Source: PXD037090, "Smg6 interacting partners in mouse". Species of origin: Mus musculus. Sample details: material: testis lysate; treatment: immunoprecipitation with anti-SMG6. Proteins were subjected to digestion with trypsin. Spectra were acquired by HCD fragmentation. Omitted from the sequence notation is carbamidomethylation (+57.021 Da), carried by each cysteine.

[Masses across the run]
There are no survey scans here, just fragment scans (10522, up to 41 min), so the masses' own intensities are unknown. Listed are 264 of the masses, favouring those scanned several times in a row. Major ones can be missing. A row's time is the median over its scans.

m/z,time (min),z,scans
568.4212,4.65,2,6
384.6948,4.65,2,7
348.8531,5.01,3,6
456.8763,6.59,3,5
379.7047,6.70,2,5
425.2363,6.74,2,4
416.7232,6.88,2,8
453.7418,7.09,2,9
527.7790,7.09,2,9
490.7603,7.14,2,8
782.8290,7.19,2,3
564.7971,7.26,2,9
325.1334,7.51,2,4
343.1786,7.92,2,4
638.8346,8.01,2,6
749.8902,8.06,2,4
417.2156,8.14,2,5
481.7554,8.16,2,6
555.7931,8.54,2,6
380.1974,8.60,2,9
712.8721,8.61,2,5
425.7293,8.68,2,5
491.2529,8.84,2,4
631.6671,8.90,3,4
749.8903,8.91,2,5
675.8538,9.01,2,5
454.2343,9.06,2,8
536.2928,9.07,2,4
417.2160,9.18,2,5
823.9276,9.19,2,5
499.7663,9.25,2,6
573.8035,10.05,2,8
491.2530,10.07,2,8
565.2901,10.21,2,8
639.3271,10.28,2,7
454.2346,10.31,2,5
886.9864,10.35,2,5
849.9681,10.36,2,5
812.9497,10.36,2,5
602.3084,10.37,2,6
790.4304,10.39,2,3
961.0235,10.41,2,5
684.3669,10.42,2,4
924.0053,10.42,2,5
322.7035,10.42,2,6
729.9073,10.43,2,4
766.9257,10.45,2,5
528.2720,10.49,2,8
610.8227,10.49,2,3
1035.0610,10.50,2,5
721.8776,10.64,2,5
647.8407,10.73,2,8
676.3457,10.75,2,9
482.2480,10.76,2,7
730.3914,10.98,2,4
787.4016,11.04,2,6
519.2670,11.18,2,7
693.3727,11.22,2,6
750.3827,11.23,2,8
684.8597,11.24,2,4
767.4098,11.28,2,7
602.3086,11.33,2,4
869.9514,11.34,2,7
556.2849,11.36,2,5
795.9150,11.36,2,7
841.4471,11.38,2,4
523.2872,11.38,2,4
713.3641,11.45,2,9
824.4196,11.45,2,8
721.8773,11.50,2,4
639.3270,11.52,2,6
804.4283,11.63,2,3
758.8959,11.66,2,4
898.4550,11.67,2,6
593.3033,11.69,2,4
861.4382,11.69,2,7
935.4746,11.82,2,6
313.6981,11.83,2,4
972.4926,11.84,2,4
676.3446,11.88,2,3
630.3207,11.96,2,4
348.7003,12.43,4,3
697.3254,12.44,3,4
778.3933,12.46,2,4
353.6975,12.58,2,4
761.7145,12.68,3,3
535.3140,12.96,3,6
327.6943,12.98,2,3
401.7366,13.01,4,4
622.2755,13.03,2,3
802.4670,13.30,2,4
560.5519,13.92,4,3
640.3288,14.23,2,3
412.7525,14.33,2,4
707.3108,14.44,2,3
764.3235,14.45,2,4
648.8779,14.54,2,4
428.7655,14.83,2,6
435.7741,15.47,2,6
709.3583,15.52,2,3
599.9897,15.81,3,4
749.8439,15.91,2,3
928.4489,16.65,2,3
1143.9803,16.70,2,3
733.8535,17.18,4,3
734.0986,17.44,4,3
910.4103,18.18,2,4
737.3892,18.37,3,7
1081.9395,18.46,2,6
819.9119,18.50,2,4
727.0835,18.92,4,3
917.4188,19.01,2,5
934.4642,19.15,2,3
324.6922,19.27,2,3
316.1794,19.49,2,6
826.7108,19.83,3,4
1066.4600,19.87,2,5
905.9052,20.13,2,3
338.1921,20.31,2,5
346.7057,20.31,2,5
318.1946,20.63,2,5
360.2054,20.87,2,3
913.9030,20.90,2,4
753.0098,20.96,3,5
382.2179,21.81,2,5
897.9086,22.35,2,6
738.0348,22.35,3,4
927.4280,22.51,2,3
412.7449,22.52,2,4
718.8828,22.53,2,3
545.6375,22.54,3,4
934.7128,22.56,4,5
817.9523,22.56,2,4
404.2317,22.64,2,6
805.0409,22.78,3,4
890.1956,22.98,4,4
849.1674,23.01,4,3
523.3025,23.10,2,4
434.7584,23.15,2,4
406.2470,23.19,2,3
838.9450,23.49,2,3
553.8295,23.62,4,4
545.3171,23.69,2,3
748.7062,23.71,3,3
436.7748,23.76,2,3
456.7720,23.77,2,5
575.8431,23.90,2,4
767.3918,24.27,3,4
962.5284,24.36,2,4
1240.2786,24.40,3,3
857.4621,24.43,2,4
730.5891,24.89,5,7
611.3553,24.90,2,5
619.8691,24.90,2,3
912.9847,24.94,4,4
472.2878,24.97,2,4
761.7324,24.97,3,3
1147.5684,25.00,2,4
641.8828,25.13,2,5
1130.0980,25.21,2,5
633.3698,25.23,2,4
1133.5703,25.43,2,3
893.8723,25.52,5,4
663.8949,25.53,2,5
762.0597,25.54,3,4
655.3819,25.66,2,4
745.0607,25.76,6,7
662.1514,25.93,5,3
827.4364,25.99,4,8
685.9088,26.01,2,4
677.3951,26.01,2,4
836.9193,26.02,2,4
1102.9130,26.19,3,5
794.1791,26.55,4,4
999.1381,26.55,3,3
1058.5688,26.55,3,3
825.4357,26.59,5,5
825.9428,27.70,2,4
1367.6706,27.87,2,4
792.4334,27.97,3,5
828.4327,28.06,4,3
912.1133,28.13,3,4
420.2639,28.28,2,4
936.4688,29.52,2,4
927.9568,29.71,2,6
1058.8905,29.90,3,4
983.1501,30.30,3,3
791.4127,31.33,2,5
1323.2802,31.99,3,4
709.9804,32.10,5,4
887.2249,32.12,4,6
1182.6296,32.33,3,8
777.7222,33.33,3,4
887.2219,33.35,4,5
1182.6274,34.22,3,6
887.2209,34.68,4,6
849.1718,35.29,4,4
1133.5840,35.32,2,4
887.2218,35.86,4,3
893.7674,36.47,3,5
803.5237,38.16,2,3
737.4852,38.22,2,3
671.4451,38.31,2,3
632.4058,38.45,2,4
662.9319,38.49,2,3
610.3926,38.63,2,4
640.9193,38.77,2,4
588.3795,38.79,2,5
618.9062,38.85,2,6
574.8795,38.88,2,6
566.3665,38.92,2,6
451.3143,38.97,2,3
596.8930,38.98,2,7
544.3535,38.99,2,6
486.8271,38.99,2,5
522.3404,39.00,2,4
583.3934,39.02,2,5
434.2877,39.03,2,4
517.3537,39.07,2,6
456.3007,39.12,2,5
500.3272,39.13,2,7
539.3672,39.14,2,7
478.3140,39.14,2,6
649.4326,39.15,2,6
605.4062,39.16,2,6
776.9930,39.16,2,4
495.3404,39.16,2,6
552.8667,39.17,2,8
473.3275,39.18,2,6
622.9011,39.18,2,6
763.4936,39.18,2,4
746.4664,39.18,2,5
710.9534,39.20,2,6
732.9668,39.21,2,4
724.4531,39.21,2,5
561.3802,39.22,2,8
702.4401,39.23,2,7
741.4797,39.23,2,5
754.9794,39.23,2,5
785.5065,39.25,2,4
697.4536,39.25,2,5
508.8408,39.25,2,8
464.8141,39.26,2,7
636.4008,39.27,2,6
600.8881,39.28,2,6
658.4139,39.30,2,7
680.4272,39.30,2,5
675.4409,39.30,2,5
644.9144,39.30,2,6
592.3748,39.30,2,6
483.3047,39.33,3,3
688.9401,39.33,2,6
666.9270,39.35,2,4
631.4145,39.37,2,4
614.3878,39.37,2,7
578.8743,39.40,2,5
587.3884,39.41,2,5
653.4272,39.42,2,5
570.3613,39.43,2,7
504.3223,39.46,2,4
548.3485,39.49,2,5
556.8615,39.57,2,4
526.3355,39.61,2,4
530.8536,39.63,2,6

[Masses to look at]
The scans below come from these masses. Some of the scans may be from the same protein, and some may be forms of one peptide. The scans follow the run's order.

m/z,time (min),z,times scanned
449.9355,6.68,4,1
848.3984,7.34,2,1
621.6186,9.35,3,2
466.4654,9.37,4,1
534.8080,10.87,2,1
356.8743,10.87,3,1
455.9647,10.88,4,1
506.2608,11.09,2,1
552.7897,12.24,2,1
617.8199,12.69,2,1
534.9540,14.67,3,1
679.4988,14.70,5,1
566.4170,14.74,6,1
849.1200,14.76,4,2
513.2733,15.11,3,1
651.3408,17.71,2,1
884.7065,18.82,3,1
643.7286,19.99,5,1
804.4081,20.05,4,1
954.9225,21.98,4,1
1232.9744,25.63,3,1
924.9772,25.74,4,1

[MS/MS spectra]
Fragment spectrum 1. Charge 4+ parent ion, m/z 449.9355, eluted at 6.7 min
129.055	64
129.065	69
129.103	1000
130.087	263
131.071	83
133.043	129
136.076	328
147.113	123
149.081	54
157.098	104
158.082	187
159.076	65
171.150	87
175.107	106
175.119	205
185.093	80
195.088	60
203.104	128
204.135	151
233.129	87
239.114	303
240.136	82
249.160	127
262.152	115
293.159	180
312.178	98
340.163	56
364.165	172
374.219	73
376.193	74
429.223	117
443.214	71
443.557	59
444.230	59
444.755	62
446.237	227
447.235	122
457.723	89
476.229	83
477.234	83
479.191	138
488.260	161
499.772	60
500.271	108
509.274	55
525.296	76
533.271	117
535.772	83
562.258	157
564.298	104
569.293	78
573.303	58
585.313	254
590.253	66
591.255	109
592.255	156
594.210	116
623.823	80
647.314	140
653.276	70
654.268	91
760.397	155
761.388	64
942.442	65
Fragment annotation:
129.103	y1-H2O+
130.087	y1-NH3+
133.043	imm(C(cam))
136.076	imm(Y)
147.113	y1+
204.135	y2+
239.114	b2+
340.163	b3+
364.165	y3+
376.193	b7++
457.723	b8++
479.191	y4+
Match: THTGEKPYECDDCGK
Est. probability: 99%

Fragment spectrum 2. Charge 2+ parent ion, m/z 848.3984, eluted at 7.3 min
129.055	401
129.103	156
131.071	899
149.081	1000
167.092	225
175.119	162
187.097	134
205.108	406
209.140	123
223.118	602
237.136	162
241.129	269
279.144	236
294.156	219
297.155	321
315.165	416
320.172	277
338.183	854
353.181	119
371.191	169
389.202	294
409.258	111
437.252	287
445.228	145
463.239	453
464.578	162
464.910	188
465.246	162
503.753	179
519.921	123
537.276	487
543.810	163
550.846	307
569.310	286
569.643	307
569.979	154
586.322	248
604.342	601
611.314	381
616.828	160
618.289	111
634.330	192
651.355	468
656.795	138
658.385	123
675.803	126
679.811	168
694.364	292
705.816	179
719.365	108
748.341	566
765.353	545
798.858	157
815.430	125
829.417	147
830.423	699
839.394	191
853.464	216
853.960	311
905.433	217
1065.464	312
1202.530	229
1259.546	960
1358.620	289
Fragment annotation:
175.119	y1+
294.156	int HVG
320.172	b3-H2O+
338.183	b3+
409.258	a4+
437.252	b4+
604.342	y6+
679.811	y13++
719.365	y7+
748.341	y14++
798.858	y15++
839.394	prec-H2O++
905.433	y9+
1065.464	y10+
1202.530	y11+
1259.546	y12+
1358.620	y13+
Match: VTHVGHCGEDGVTATR
Est. probability: 99%

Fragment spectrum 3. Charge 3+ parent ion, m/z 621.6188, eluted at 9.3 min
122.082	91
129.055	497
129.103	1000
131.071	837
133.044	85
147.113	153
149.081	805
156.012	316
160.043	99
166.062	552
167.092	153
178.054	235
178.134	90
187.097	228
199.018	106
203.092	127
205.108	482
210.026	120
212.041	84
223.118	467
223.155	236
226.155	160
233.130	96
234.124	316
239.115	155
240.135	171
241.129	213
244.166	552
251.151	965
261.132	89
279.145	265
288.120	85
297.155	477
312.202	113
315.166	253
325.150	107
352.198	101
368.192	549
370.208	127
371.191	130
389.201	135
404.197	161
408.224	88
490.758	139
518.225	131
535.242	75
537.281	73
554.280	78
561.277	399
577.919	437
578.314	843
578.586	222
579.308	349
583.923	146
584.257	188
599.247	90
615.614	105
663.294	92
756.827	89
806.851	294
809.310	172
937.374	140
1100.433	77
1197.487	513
Fragment annotation:
129.103	y1-H2O+
133.044	imm(C(cam))
147.113	y1+
223.155	a2+
226.155	y2-H2O+
244.166	y2+
251.151	b2+
288.120	int TGE
297.155	int GEK-H2O
315.166	int GEK
352.198	b3+
404.197	y3+
535.242	y4+
583.923	y14+++
584.257	y14+++ isotope
599.247	y9++
615.614	prec-H2O+++
663.294	y10++
806.851	y13++
809.310	y6+
937.374	y7+
1100.433	y8+
1197.487	y9+
Match: IHTGEKPYQCNMCPK
Est. probability: 99%

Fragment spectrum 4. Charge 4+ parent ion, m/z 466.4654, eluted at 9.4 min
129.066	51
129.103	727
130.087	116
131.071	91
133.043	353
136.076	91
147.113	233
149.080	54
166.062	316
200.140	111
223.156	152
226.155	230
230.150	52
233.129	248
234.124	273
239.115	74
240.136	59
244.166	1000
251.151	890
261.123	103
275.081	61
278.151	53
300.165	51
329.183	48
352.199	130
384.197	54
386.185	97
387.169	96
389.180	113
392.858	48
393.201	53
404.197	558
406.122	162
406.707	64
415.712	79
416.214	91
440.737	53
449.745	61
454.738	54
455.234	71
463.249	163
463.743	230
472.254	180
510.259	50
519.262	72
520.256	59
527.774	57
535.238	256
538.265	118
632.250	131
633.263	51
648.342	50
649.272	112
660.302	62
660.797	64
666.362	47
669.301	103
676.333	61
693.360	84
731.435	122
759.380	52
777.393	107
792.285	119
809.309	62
The same neutral mass as scan 3, in a different charge state and at about the same time. The peaks in common include scan 3's b2+, b3+, y1+, y2+, y3+, y4+ and y6+.
Fragment annotation:
129.103	y1-H2O+
130.087	y1-NH3+
133.043	imm(C(cam))
136.076	imm(Y)
147.113	y1+
223.156	a2+
226.155	y2-H2O+
233.129	int PY-CO
239.115	int HT
244.166	y2+
251.151	b2+
261.123	int PY
275.081	int CN
352.199	b3+
386.185	y3-H2O+
387.169	y3-NH3+
389.180	int PYQ
404.197	y3+
406.122	int CNM
416.214	int TGEK
454.738	b8-H2O++
455.234	b8-NH3++
463.743	b8++
519.262	b9-NH3++
520.256	b5-H2O+
527.774	b9++
535.238	y4+
538.265	b5+
632.250	y5-NH3+
648.342	b6-H2O+
649.272	y5+
666.362	b6+
792.285	y6-NH3+
809.309	y6+
Match: IHTGEKPYQCNMCPK
Est. probability: 99%

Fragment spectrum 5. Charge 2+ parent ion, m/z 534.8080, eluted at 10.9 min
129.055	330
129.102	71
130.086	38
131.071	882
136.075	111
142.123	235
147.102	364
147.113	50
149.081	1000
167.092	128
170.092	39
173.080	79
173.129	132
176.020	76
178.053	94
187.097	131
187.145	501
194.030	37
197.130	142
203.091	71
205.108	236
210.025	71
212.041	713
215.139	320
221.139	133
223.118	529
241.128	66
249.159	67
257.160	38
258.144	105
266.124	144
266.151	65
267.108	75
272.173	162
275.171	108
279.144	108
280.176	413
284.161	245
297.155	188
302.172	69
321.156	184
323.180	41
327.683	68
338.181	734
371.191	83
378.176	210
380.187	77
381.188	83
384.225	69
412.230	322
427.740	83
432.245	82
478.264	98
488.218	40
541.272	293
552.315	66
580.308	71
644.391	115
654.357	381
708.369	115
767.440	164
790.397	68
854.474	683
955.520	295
Fragment annotation:
129.102	y1-H2O+
130.086	y1-NH3+
147.113	y1+
187.145	a2+
197.130	b2-H2O+
215.139	b2+
257.160	y2-H2O+
258.144	y2-NH3+
275.171	y2+
284.161	b3-H2O+
302.172	b3+
327.683	y5++
384.225	y6++
412.230	y3+
427.740	y7++
478.264	y8++
541.272	y4+
654.357	y5+
767.440	y6+
854.474	y7+
955.520	y8+
Match: ITSLIEHQK
Est. probability: 99%

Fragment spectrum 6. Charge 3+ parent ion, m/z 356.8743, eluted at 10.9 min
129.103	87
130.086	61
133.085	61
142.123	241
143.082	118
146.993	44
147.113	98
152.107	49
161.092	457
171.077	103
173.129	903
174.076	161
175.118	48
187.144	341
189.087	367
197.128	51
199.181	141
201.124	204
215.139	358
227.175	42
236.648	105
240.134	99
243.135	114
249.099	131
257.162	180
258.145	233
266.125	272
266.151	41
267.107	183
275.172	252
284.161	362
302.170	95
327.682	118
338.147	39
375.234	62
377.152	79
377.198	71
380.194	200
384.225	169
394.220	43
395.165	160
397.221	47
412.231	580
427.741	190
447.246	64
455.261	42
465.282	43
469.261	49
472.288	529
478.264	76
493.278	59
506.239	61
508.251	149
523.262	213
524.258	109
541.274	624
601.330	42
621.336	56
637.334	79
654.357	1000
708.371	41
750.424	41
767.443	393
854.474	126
Same neutral mass as scan 5, at another charge and at about the same time. Recurring here: that scan's y4+, y5+, y5++, y6+, y6++, y7+, y7++ and y8++.
Fragment annotation:
129.103	y1-H2O+
130.086	y1-NH3+
147.113	y1+
161.092	int TS-CO
171.077	int TS-H2O
173.129	int SL-CO
187.144	a2+
189.087	int TS
197.128	b2-H2O+
199.181	int LI-CO
201.124	int SL
215.139	b2+
227.175	int LI
243.135	int IE
249.099	int EH-H2O
257.162	y2-H2O+
258.145	y2-NH3+
266.125	int HQ
267.107	int EH
275.172	y2+
284.161	b3-H2O+
302.170	b3+
327.682	y5++
380.194	int IEH
384.225	y6++
394.220	y3-H2O+
395.165	int EHQ
412.231	y3+
427.741	y7++
469.261	y8-H2O++
478.264	y8++
493.278	int LIEH
508.251	int IEHQ
523.262	y4-H2O+
541.274	y4+
637.334	y5-NH3+
654.357	y5+
767.443	y6+
854.474	y7+
Match: ITSLIEHQK
Est. probability: 99%

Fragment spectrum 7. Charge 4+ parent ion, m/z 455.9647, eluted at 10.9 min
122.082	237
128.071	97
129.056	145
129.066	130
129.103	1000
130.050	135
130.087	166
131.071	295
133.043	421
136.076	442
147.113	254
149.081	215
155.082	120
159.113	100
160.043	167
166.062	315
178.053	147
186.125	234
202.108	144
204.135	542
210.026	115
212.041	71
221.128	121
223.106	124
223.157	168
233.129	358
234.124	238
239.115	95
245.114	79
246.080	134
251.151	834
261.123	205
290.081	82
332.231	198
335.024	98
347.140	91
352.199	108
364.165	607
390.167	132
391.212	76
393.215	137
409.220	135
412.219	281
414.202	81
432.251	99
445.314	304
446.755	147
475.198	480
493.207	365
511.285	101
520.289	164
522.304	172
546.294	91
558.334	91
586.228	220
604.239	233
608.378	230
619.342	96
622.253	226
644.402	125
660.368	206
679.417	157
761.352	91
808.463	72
Fragment annotation:
129.103	y1-H2O+
130.087	y1-NH3+
133.043	imm(C(cam))
136.076	imm(Y)
147.113	y1+
186.125	y2-H2O+
204.135	y2+
223.157	a2+
233.129	int PY-CO
239.115	int HT
251.151	b2+
261.123	int PY
290.081	int EC
347.140	y3-NH3+
352.199	b3+
364.165	y3+
390.167	int PYE
391.212	b4-H2O+
409.220	b4+
446.755	b8-H2O++
475.198	y4-H2O+
493.207	y4+
520.289	b9++
522.304	b5+
586.228	y9++
604.239	y5-H2O+
622.253	y5+
Match: IHTGLKPYECEECGK
Est. probability: 99%

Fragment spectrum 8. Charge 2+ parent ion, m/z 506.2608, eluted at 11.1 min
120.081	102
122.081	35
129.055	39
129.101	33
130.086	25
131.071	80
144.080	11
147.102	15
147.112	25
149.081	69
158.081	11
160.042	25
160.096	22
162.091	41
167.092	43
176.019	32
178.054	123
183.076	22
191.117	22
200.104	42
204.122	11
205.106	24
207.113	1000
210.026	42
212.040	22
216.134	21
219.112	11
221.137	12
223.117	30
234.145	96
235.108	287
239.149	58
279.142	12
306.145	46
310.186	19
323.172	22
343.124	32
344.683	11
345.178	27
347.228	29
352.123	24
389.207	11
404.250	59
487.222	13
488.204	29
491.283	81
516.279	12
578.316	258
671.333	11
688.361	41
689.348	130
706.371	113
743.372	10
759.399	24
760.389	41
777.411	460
Fragment annotation:
120.081	imm(F)
129.101	y1-H2O+
130.086	y1-NH3+
147.112	y1+
191.117	int FA-CO
200.104	int AQ
207.113	a2+
216.134	y2-H2O+
219.112	int FA
234.145	y2+
235.108	b2+
306.145	b3+
344.683	y7-H2O++
345.178	y7-NH3++
347.228	y3+
389.207	y8++
404.250	y4+
491.283	y5+
578.316	y6+
688.361	y7-H2O+
689.348	y7-NH3+
706.371	y7+
759.399	y8-H2O+
760.389	y8-NH3+
777.411	y8+
Match: SFAQSSGLSK
Est. probability: 99%

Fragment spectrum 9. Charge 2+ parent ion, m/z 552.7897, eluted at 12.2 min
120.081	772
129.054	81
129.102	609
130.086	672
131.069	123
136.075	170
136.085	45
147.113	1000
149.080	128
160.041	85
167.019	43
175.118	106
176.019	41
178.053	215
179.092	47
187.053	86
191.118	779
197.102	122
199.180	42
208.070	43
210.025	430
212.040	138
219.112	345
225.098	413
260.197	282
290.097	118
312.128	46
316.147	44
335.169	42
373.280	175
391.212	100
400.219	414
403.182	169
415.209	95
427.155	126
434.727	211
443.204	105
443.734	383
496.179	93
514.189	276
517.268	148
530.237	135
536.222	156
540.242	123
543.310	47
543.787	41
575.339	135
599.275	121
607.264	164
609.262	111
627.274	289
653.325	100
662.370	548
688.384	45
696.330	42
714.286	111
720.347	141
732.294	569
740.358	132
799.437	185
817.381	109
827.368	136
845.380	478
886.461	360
Fragment annotation:
120.081	imm(F)
129.102	y1-H2O+
130.086	y1-NH3+
147.113	y1+
191.118	a2+
197.102	int SH-CO
219.112	b2+
225.098	int SH
260.197	y2+
290.097	int SSD
312.128	int SHS
316.147	int SDL
373.280	y3+
391.212	y7-H2O++
400.219	y7++
403.182	int SSDL
415.209	a4+
427.155	int HSSD
434.727	y8-H2O++
443.204	b4+
443.734	y8++
517.268	y9++
530.237	b5+
543.787	prec-H2O++
575.339	y5+
662.370	y6+
714.286	b7-H2O+
732.294	b7+
799.437	y7+
817.381	a8+
827.368	b8-H2O+
845.380	b8+
886.461	y8+
Match: AFSHSSDLIK
Est. probability: 99%

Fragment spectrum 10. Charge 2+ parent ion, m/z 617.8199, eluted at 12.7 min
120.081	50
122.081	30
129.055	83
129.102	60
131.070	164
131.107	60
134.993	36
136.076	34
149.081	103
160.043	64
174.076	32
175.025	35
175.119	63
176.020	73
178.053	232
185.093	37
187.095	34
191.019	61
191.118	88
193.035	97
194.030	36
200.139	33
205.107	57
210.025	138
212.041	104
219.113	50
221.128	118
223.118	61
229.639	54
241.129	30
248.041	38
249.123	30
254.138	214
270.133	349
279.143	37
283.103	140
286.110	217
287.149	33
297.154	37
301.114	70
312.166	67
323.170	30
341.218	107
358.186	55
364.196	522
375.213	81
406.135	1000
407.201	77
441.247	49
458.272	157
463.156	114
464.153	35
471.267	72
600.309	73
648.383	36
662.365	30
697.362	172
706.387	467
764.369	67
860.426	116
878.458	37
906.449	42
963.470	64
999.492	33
Fragment annotation:
120.081	imm(F)
136.076	imm(Y)
175.119	y1+
191.118	a2+
219.113	b2+
312.166	y3-NH3+
358.186	b3-NH3+
375.213	b3+
471.267	y5+
600.309	y6+
697.362	y7+
764.369	b6+
860.426	y8+
906.449	b8+
963.470	b9+
999.492	y9-NH3+
Match: AFRYPEAAGPR
Est. probability: 99%

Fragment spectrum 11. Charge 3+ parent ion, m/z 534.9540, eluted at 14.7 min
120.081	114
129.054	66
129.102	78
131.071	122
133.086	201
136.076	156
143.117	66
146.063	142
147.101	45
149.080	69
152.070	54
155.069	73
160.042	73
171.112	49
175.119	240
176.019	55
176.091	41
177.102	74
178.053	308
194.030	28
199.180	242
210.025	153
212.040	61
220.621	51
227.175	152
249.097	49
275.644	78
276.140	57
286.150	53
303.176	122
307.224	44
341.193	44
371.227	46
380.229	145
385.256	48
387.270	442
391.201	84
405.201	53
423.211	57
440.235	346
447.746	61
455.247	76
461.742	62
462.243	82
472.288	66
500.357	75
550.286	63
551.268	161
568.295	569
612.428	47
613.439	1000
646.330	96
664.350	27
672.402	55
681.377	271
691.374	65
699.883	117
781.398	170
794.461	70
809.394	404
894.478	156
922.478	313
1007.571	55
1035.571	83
Fragment annotation:
120.081	imm(F)
136.076	imm(Y)
175.119	y1+
177.102	a2+
199.180	int LI-CO
220.621	y3++
227.175	int LI
276.140	y4-NH3++
286.150	y2-NH3+
303.176	y2+
341.193	y5++
405.201	b7++
423.211	y3-NH3+
440.235	y3+
461.742	b8++
462.243	b4+
550.286	y4-H2O+
551.268	y4-NH3+
568.295	y4+
646.330	b6+
664.350	y5-NH3+
681.377	y5+
691.374	y11-NH3++
699.883	y11++
781.398	a7+
794.461	y6+
809.394	b7+
894.478	a8+
922.478	b8+
1007.571	a9+
1035.571	b9+
Match: GFTRPSYLIQHQR
Est. probability: 99%

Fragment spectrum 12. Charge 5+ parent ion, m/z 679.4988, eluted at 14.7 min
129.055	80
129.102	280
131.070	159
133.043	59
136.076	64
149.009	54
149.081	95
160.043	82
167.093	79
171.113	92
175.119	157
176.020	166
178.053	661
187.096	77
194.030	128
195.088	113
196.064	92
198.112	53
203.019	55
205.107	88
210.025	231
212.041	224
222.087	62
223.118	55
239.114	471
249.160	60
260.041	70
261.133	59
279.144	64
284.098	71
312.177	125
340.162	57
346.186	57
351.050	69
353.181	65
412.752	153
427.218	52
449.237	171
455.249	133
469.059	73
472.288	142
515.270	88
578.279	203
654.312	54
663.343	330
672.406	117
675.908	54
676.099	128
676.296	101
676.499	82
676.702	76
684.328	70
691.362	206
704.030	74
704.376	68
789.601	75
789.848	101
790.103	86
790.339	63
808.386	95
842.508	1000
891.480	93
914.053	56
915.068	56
Fragment annotation:
133.043	imm(C(cam))
136.076	imm(Y)
175.119	y1+
239.114	b2+
312.177	y2+
340.162	b3+
346.186	y5++
449.237	y3+
578.279	y4+
676.099	prec-NH3^5
676.296	prec-NH3^5 isotope
676.499	prec-NH3^5 2nd isotope
676.702	prec-NH3^5 3rd isotope
684.328	y11++
691.362	y5+
808.386	y13++
891.480	y7+
914.053	y22+++
Match: THTGEKPYECDDCGKTFTQSCSLLEHHR
Est. probability: 90%

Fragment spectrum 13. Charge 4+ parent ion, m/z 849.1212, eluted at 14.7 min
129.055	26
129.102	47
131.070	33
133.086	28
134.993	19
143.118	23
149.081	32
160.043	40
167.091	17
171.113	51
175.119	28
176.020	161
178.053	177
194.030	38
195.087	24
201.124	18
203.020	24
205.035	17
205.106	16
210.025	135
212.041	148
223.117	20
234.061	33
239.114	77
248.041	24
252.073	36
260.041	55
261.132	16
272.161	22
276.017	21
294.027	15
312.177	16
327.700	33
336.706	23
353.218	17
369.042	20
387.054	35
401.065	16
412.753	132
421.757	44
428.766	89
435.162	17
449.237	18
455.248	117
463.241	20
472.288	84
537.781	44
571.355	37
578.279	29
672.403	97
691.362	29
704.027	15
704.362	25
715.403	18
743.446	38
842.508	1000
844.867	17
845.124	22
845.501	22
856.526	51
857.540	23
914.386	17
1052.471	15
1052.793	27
The same neutral mass as scan 12, in a different charge state and at about the same time. The peaks in common include that scan's b2+, y1+, y2+, y3+, y4+ and y5+.
Fragment annotation:
175.119	y1+
239.114	b2+
312.177	y2+
449.237	y3+
578.279	y4+
691.362	y5+
844.867	prec-NH3++++
845.124	prec-NH3++++ isotope
Match: THTGEKPYECDDCGKTFTQSCSLLEHHR
Est. probability: 60%

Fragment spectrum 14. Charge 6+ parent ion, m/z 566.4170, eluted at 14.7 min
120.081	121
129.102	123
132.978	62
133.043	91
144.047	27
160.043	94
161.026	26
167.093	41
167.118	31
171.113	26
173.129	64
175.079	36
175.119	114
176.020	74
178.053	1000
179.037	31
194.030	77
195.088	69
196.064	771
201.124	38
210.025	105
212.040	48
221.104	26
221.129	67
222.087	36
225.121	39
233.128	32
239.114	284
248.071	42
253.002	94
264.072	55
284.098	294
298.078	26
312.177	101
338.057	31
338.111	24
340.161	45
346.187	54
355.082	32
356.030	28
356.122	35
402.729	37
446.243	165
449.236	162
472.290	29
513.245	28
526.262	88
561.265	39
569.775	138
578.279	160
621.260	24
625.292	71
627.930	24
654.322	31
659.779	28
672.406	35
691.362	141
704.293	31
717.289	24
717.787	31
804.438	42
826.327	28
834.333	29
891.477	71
The same neutral mass as scan 12, at another charge and at about the same time. The peaks in common include that scan's b3+, y1+, y2+, y3+, y4+, y5+, y5++ and y7+.
Fragment annotation:
120.081	imm(F)
133.043	imm(C(cam))
175.119	y1+
221.104	b2-H2O+
225.121	y3++
239.114	b2+
312.177	y2+
340.161	b3+
346.187	y5++
402.729	y6++
446.243	y7++
449.236	y3+
526.262	y8++
561.265	y9-NH3++
569.775	y9++
578.279	y4+
625.292	y10-NH3++
654.322	b6+
659.779	b11++
691.362	y5+
717.289	b12++
717.787	b12++ isotope
804.438	y6+
891.477	y7+
Match: THTGEKPYECDDCGKTFTQSCSLLEHHR
Est. probability: 99%

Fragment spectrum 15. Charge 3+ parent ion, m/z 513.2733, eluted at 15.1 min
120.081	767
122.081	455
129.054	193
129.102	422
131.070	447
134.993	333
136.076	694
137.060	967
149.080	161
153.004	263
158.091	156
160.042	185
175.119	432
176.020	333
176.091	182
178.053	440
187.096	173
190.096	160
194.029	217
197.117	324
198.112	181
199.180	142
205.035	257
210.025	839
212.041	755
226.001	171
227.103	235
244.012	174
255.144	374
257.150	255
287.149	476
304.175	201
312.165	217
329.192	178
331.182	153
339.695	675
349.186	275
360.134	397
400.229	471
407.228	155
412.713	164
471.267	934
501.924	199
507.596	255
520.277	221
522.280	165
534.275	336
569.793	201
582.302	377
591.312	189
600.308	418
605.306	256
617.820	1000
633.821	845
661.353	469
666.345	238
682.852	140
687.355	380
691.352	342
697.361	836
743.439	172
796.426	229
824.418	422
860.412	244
Compared with scan 10, the neutral mass is about 303.17 Da heavier. The peaks in common include that scan's y1+, y5+, y6+ and y7+. Shifted by that mass: scan 10's b2+ to 522.280 (b4+ here).
Fragment annotation:
120.081	imm(F)
136.076	imm(Y)
158.091	y1-NH3+
175.119	y1+
227.103	int PE
255.144	y2-NH3+
287.149	b2-NH3+
304.175	b2+
312.165	y3-NH3+
329.192	y3+
331.182	b5-NH3++
339.695	b5++
349.186	y7++
400.229	y4+
412.713	b6-NH3++
471.267	y5+
507.596	prec-NH3+++
522.280	b4+
534.275	b8++
569.793	b9++
582.302	y10++
600.308	y6+
605.306	b10++
617.820	y11++
633.821	b11++
661.353	b5-NH3+
687.355	y12-NH3++
697.361	y7+
824.418	b6-NH3+
Match: FRAFRYPEAAGPR
Est. probability: 99%

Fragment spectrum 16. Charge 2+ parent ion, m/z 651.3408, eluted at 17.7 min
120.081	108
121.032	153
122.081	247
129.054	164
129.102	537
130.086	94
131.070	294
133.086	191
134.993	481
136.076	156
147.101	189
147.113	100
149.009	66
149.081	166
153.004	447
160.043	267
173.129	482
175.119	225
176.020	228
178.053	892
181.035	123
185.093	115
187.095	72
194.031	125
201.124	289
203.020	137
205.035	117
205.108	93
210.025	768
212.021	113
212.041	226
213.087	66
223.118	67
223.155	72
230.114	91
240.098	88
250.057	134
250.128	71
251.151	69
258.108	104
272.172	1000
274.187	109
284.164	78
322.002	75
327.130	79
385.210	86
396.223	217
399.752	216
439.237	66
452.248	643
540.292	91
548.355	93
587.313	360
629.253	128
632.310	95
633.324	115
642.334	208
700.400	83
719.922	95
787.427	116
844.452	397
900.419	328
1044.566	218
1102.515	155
Fragment annotation:
175.119	y1+
230.114	a2+
240.098	b2-H2O+
258.108	b2+
274.187	y2+
327.130	b3-H2O+
385.210	y7-H2O++
587.313	y5+
642.334	prec-H2O++
700.400	y6+
787.427	y7+
844.452	y8+
1044.566	y10+
Match: QESLGSLPSEVR
Est. probability: 99%

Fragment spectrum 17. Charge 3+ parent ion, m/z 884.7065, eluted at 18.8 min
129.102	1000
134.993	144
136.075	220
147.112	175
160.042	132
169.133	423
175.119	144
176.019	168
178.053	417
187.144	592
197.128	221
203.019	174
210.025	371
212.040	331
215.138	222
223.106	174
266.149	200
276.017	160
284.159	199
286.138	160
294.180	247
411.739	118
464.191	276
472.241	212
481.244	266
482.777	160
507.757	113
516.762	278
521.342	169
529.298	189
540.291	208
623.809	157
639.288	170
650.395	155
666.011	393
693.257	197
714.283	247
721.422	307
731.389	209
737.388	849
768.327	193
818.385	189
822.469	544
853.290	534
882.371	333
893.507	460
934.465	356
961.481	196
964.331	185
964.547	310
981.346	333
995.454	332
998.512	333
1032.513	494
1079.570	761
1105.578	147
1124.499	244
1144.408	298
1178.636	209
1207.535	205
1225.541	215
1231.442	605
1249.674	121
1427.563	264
Fragment annotation:
136.075	imm(Y)
175.119	y1+
266.149	int PVS-H2O
284.159	int PVS
464.191	y3+
639.288	b5+
693.257	y5+
714.283	y11++
768.327	b6+
853.290	y6+
882.371	b7+
964.331	y7-NH3+
981.346	y7+
995.454	b8+
1124.499	b9+
1144.408	y8+
1207.535	b10-H2O+
1225.541	b10+
1231.442	y9+
1427.563	y11+
Match: VESHWENIETPVSYQCNDCER
Est. probability: 99%

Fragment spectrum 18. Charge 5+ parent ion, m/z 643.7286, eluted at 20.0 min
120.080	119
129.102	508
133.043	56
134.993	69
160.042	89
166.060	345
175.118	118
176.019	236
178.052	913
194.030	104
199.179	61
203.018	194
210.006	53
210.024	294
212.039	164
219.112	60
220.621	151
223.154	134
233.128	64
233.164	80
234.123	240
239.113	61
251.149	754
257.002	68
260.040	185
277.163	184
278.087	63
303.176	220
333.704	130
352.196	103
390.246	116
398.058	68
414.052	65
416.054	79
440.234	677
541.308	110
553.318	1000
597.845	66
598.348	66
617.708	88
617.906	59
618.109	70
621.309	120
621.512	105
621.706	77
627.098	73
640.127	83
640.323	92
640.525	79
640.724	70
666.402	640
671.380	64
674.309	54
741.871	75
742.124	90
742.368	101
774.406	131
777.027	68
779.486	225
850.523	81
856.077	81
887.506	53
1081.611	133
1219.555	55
Fragment annotation:
120.080	imm(F)
133.043	imm(C(cam))
175.118	y1+
219.112	int AF
220.621	y3++
223.154	a2+
239.113	int HT
251.149	b2+
277.163	y4++
303.176	y2+
333.704	y5++
352.196	b3+
390.246	y6++
440.234	y3+
541.308	y10++
553.318	y4+
597.845	y11++
598.348	y11++ isotope
640.127	prec-H2O^5
640.323	prec-NH3^5
640.525	prec-NH3^5 isotope
640.724	prec-NH3^5 2nd isotope
666.402	y5+
671.380	y12++
674.309	b17+++
779.486	y6+
850.523	y7+
1081.611	y10+
Match: IHTGLKPYECEECGKAFIGSSALIIHQR
Est. probability: 90%

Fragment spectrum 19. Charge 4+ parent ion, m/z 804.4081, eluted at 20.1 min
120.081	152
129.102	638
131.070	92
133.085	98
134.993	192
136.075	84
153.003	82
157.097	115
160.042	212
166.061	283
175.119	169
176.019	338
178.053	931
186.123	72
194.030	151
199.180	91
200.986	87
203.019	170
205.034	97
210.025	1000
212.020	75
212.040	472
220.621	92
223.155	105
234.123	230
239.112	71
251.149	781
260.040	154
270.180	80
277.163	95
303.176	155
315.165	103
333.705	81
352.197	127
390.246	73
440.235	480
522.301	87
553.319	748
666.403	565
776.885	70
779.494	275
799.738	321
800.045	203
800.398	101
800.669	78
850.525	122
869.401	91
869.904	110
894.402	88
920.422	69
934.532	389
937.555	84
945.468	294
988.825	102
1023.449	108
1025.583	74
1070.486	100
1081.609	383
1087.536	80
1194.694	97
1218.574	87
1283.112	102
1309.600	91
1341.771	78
The same neutral mass as scan 18, at another charge and at about the same time. The peaks in common include that scan's y4+, y4++, y5+, y5++, y6+, y6++, y7+ and y10+.
Fragment annotation:
120.081	imm(F)
136.075	imm(Y)
175.119	y1+
220.621	y3++
223.155	a2+
251.149	b2+
277.163	y4++
303.176	y2+
333.705	y5++
352.197	b3+
390.246	y6++
440.235	y3+
522.301	b5+
553.319	y4+
666.403	y5+
779.494	y6+
850.525	y7+
937.555	y8+
988.825	y26+++
1081.609	y10+
1194.694	y11+
1218.574	b22++
1283.112	y22++
1341.771	y12+
Match: IHTGLKPYECEECGKAFIGSSALIIHQR
Est. probability: 99%

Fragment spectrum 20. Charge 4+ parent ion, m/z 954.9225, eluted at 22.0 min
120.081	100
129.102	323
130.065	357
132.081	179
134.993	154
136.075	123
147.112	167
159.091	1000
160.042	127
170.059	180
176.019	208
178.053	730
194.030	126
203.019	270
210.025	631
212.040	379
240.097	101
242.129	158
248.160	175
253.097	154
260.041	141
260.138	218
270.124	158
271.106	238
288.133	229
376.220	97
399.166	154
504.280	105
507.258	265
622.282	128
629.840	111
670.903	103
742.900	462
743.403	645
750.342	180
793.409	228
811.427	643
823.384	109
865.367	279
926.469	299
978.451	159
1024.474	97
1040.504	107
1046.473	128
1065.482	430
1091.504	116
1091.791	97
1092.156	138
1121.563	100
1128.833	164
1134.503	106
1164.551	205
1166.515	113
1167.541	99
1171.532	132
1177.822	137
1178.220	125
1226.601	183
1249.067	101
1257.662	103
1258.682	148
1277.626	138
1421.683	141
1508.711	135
Fragment annotation:
129.102	y1-H2O+
136.075	imm(Y)
147.112	y1+
159.091	imm(W)
248.160	y2+
260.138	a2+
270.124	b2-H2O+
288.133	b2+
376.220	y3+
399.166	b3-H2O+
507.258	y4+
622.282	y5+
750.342	y6+
823.384	y15++
865.367	y7+
978.451	y8+
1065.482	y9+
1164.551	y10+
1167.541	y21++
1249.067	y22++
1277.626	y11+
1421.683	y13+
1508.711	y14+
Match: WTEQDSSQMNLYKDGMQEHSGSLVSLDQDMQTK
Est. probability: 99%

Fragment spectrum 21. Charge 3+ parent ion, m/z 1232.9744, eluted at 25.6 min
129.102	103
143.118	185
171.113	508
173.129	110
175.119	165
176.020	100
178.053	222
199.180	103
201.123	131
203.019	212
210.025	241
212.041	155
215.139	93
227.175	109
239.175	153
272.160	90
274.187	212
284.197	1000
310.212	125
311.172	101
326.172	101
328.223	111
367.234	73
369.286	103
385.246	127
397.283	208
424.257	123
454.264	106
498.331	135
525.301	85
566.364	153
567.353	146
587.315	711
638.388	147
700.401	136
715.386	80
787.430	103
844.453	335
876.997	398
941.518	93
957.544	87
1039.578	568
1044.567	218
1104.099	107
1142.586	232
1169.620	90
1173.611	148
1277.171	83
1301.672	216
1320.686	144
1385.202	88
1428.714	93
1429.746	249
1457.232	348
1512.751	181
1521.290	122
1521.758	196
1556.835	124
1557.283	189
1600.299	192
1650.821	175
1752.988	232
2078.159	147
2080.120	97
Compared with scan 16, this peptide measures about 2395.23 Da heavier. Recurring here: that scan's y1+, y2+, y5+, y6+, y7+, y8+ and y10+.
Fragment annotation:
143.118	a2+
171.113	b2+
173.129	int SL-CO
175.119	y1+
199.180	int LL-CO
201.123	int SL
215.139	int LT
227.175	int LL
274.187	y2+
284.197	b3+
310.212	int LLT-H2O
326.172	int EPV
328.223	int LLT
369.286	a4+
397.283	b4+
498.331	b5+
567.353	b6-H2O+
587.315	y5+
638.388	b7-H2O+
700.401	y6+
715.386	y13++
787.430	y7+
844.453	y8+
876.997	y16++
941.518	y17++
957.544	y9+
1039.578	y19++
1044.567	y10+
1104.099	y20++
1169.620	y21++
1173.611	y11+
1277.171	y23++
1301.672	y12+
1320.686	y24++
1385.202	y25++
1428.714	y26++
1457.232	y27++
1512.751	y28-NH3++
1600.299	y30++
1650.821	y31++
1752.988	y16+
2078.159	y19+
Match: AVLLTSAQGSESSQMEPVEPLLKQESLGSLPSEVR
Est. probability: 99%

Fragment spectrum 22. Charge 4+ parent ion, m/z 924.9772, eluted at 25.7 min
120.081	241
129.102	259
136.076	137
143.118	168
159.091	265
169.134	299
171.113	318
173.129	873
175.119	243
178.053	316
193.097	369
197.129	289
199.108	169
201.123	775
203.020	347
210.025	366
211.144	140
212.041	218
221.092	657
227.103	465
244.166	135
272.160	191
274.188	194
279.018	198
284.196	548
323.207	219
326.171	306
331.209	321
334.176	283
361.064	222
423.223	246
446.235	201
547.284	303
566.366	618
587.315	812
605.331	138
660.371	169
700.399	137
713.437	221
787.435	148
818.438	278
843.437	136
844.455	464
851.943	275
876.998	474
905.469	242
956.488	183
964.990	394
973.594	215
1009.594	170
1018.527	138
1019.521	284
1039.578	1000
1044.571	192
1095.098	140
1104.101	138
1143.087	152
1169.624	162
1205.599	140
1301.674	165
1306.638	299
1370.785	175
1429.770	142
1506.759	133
The same neutral mass as scan 21, at another charge and at about the same time. Shared peaks include scan 21's y7+, y8+, y10+, y12+, y16++, y19++, y20++ and y21++.
Fragment annotation:
143.118	a2+
171.113	b2+
175.119	y1+
274.188	y2+
284.196	b3+
326.171	int EPV
423.223	int PVEP
587.315	y5+
700.399	y6+
787.435	y7+
844.455	y8+
876.998	y16++
1039.578	y19++
1044.571	y10+
1095.098	y20-H2O++
1104.101	y20++
1169.624	y21++
1301.674	y12+
1429.770	y13+
Match: AVLLTSAQGSESSQMEPVEPLLKQESLGSLPSEVR
Est. probability: 90%

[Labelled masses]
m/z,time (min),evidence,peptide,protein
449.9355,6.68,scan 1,THTGEKPYECDDCGK,Zkscan3
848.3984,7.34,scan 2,VTHVGHCGEDGVTATR,Zkscan3
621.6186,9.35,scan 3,IHTGEKPYQCNMCPK,Zkscan3
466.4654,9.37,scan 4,IHTGEKPYQCNMCPK,Zkscan3
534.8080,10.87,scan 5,ITSLIEHQK,Zkscan3
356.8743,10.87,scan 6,ITSLIEHQK,Zkscan3
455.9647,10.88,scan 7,IHTGLKPYECEECGK,Zkscan3
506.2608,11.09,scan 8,SFAQSSGLSK,Zkscan3
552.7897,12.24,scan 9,AFSHSSDLIK,Zkscan3
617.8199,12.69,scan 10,AFRYPEAAGPR,Zkscan3
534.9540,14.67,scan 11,GFTRPSYLIQHQR,Zkscan3
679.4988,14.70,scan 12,THTGEKPYECDDCGKTFTQSCSLLEHHR,Zkscan3
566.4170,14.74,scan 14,THTGEKPYECDDCGKTFTQSCSLLEHHR,Zkscan3
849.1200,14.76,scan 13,THTGEKPYECDDCGKTFTQSCSLLEHHR (uncertain),"Zkscan3, if the peptide is right"
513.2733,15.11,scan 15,FRAFRYPEAAGPR,Zkscan3
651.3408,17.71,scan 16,QESLGSLPSEVR,Zkscan3
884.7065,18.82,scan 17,VESHWENIETPVSYQCNDCER,Zkscan3
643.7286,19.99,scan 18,IHTGLKPYECEECGKAFIGSSALIIHQR,Zkscan3
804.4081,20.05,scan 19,IHTGLKPYECEECGKAFIGSSALIIHQR,Zkscan3
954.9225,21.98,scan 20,WTEQDSSQMNLYKDGMQEHSGSLVSLDQDMQTK,Zkscan3
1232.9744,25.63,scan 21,AVLLTSAQGSESSQMEPVEPLLKQESLGSLPSEVR,Zkscan3
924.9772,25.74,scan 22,AVLLTSAQGSESSQMEPVEPLLKQESLGSLPSEVR,Zkscan3

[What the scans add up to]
- Scans 1, 2, 3, 4, 5, 6, 7, 8, 9, 10, 11, 12, 14, 15, 16, 17, 18, 19, 20, 21 and 22: 16 peptides of Zinc finger protein with KRAB and SCAN domains 3 (Zkscan3, Q91VW9). These scans cover residues 54-66, 154-204, 226-258, 321-330, 334-361, 377-386, 390-432, 466-486, 491-499 and 515-527 of its 553 residues. Scan 13 may belong here too.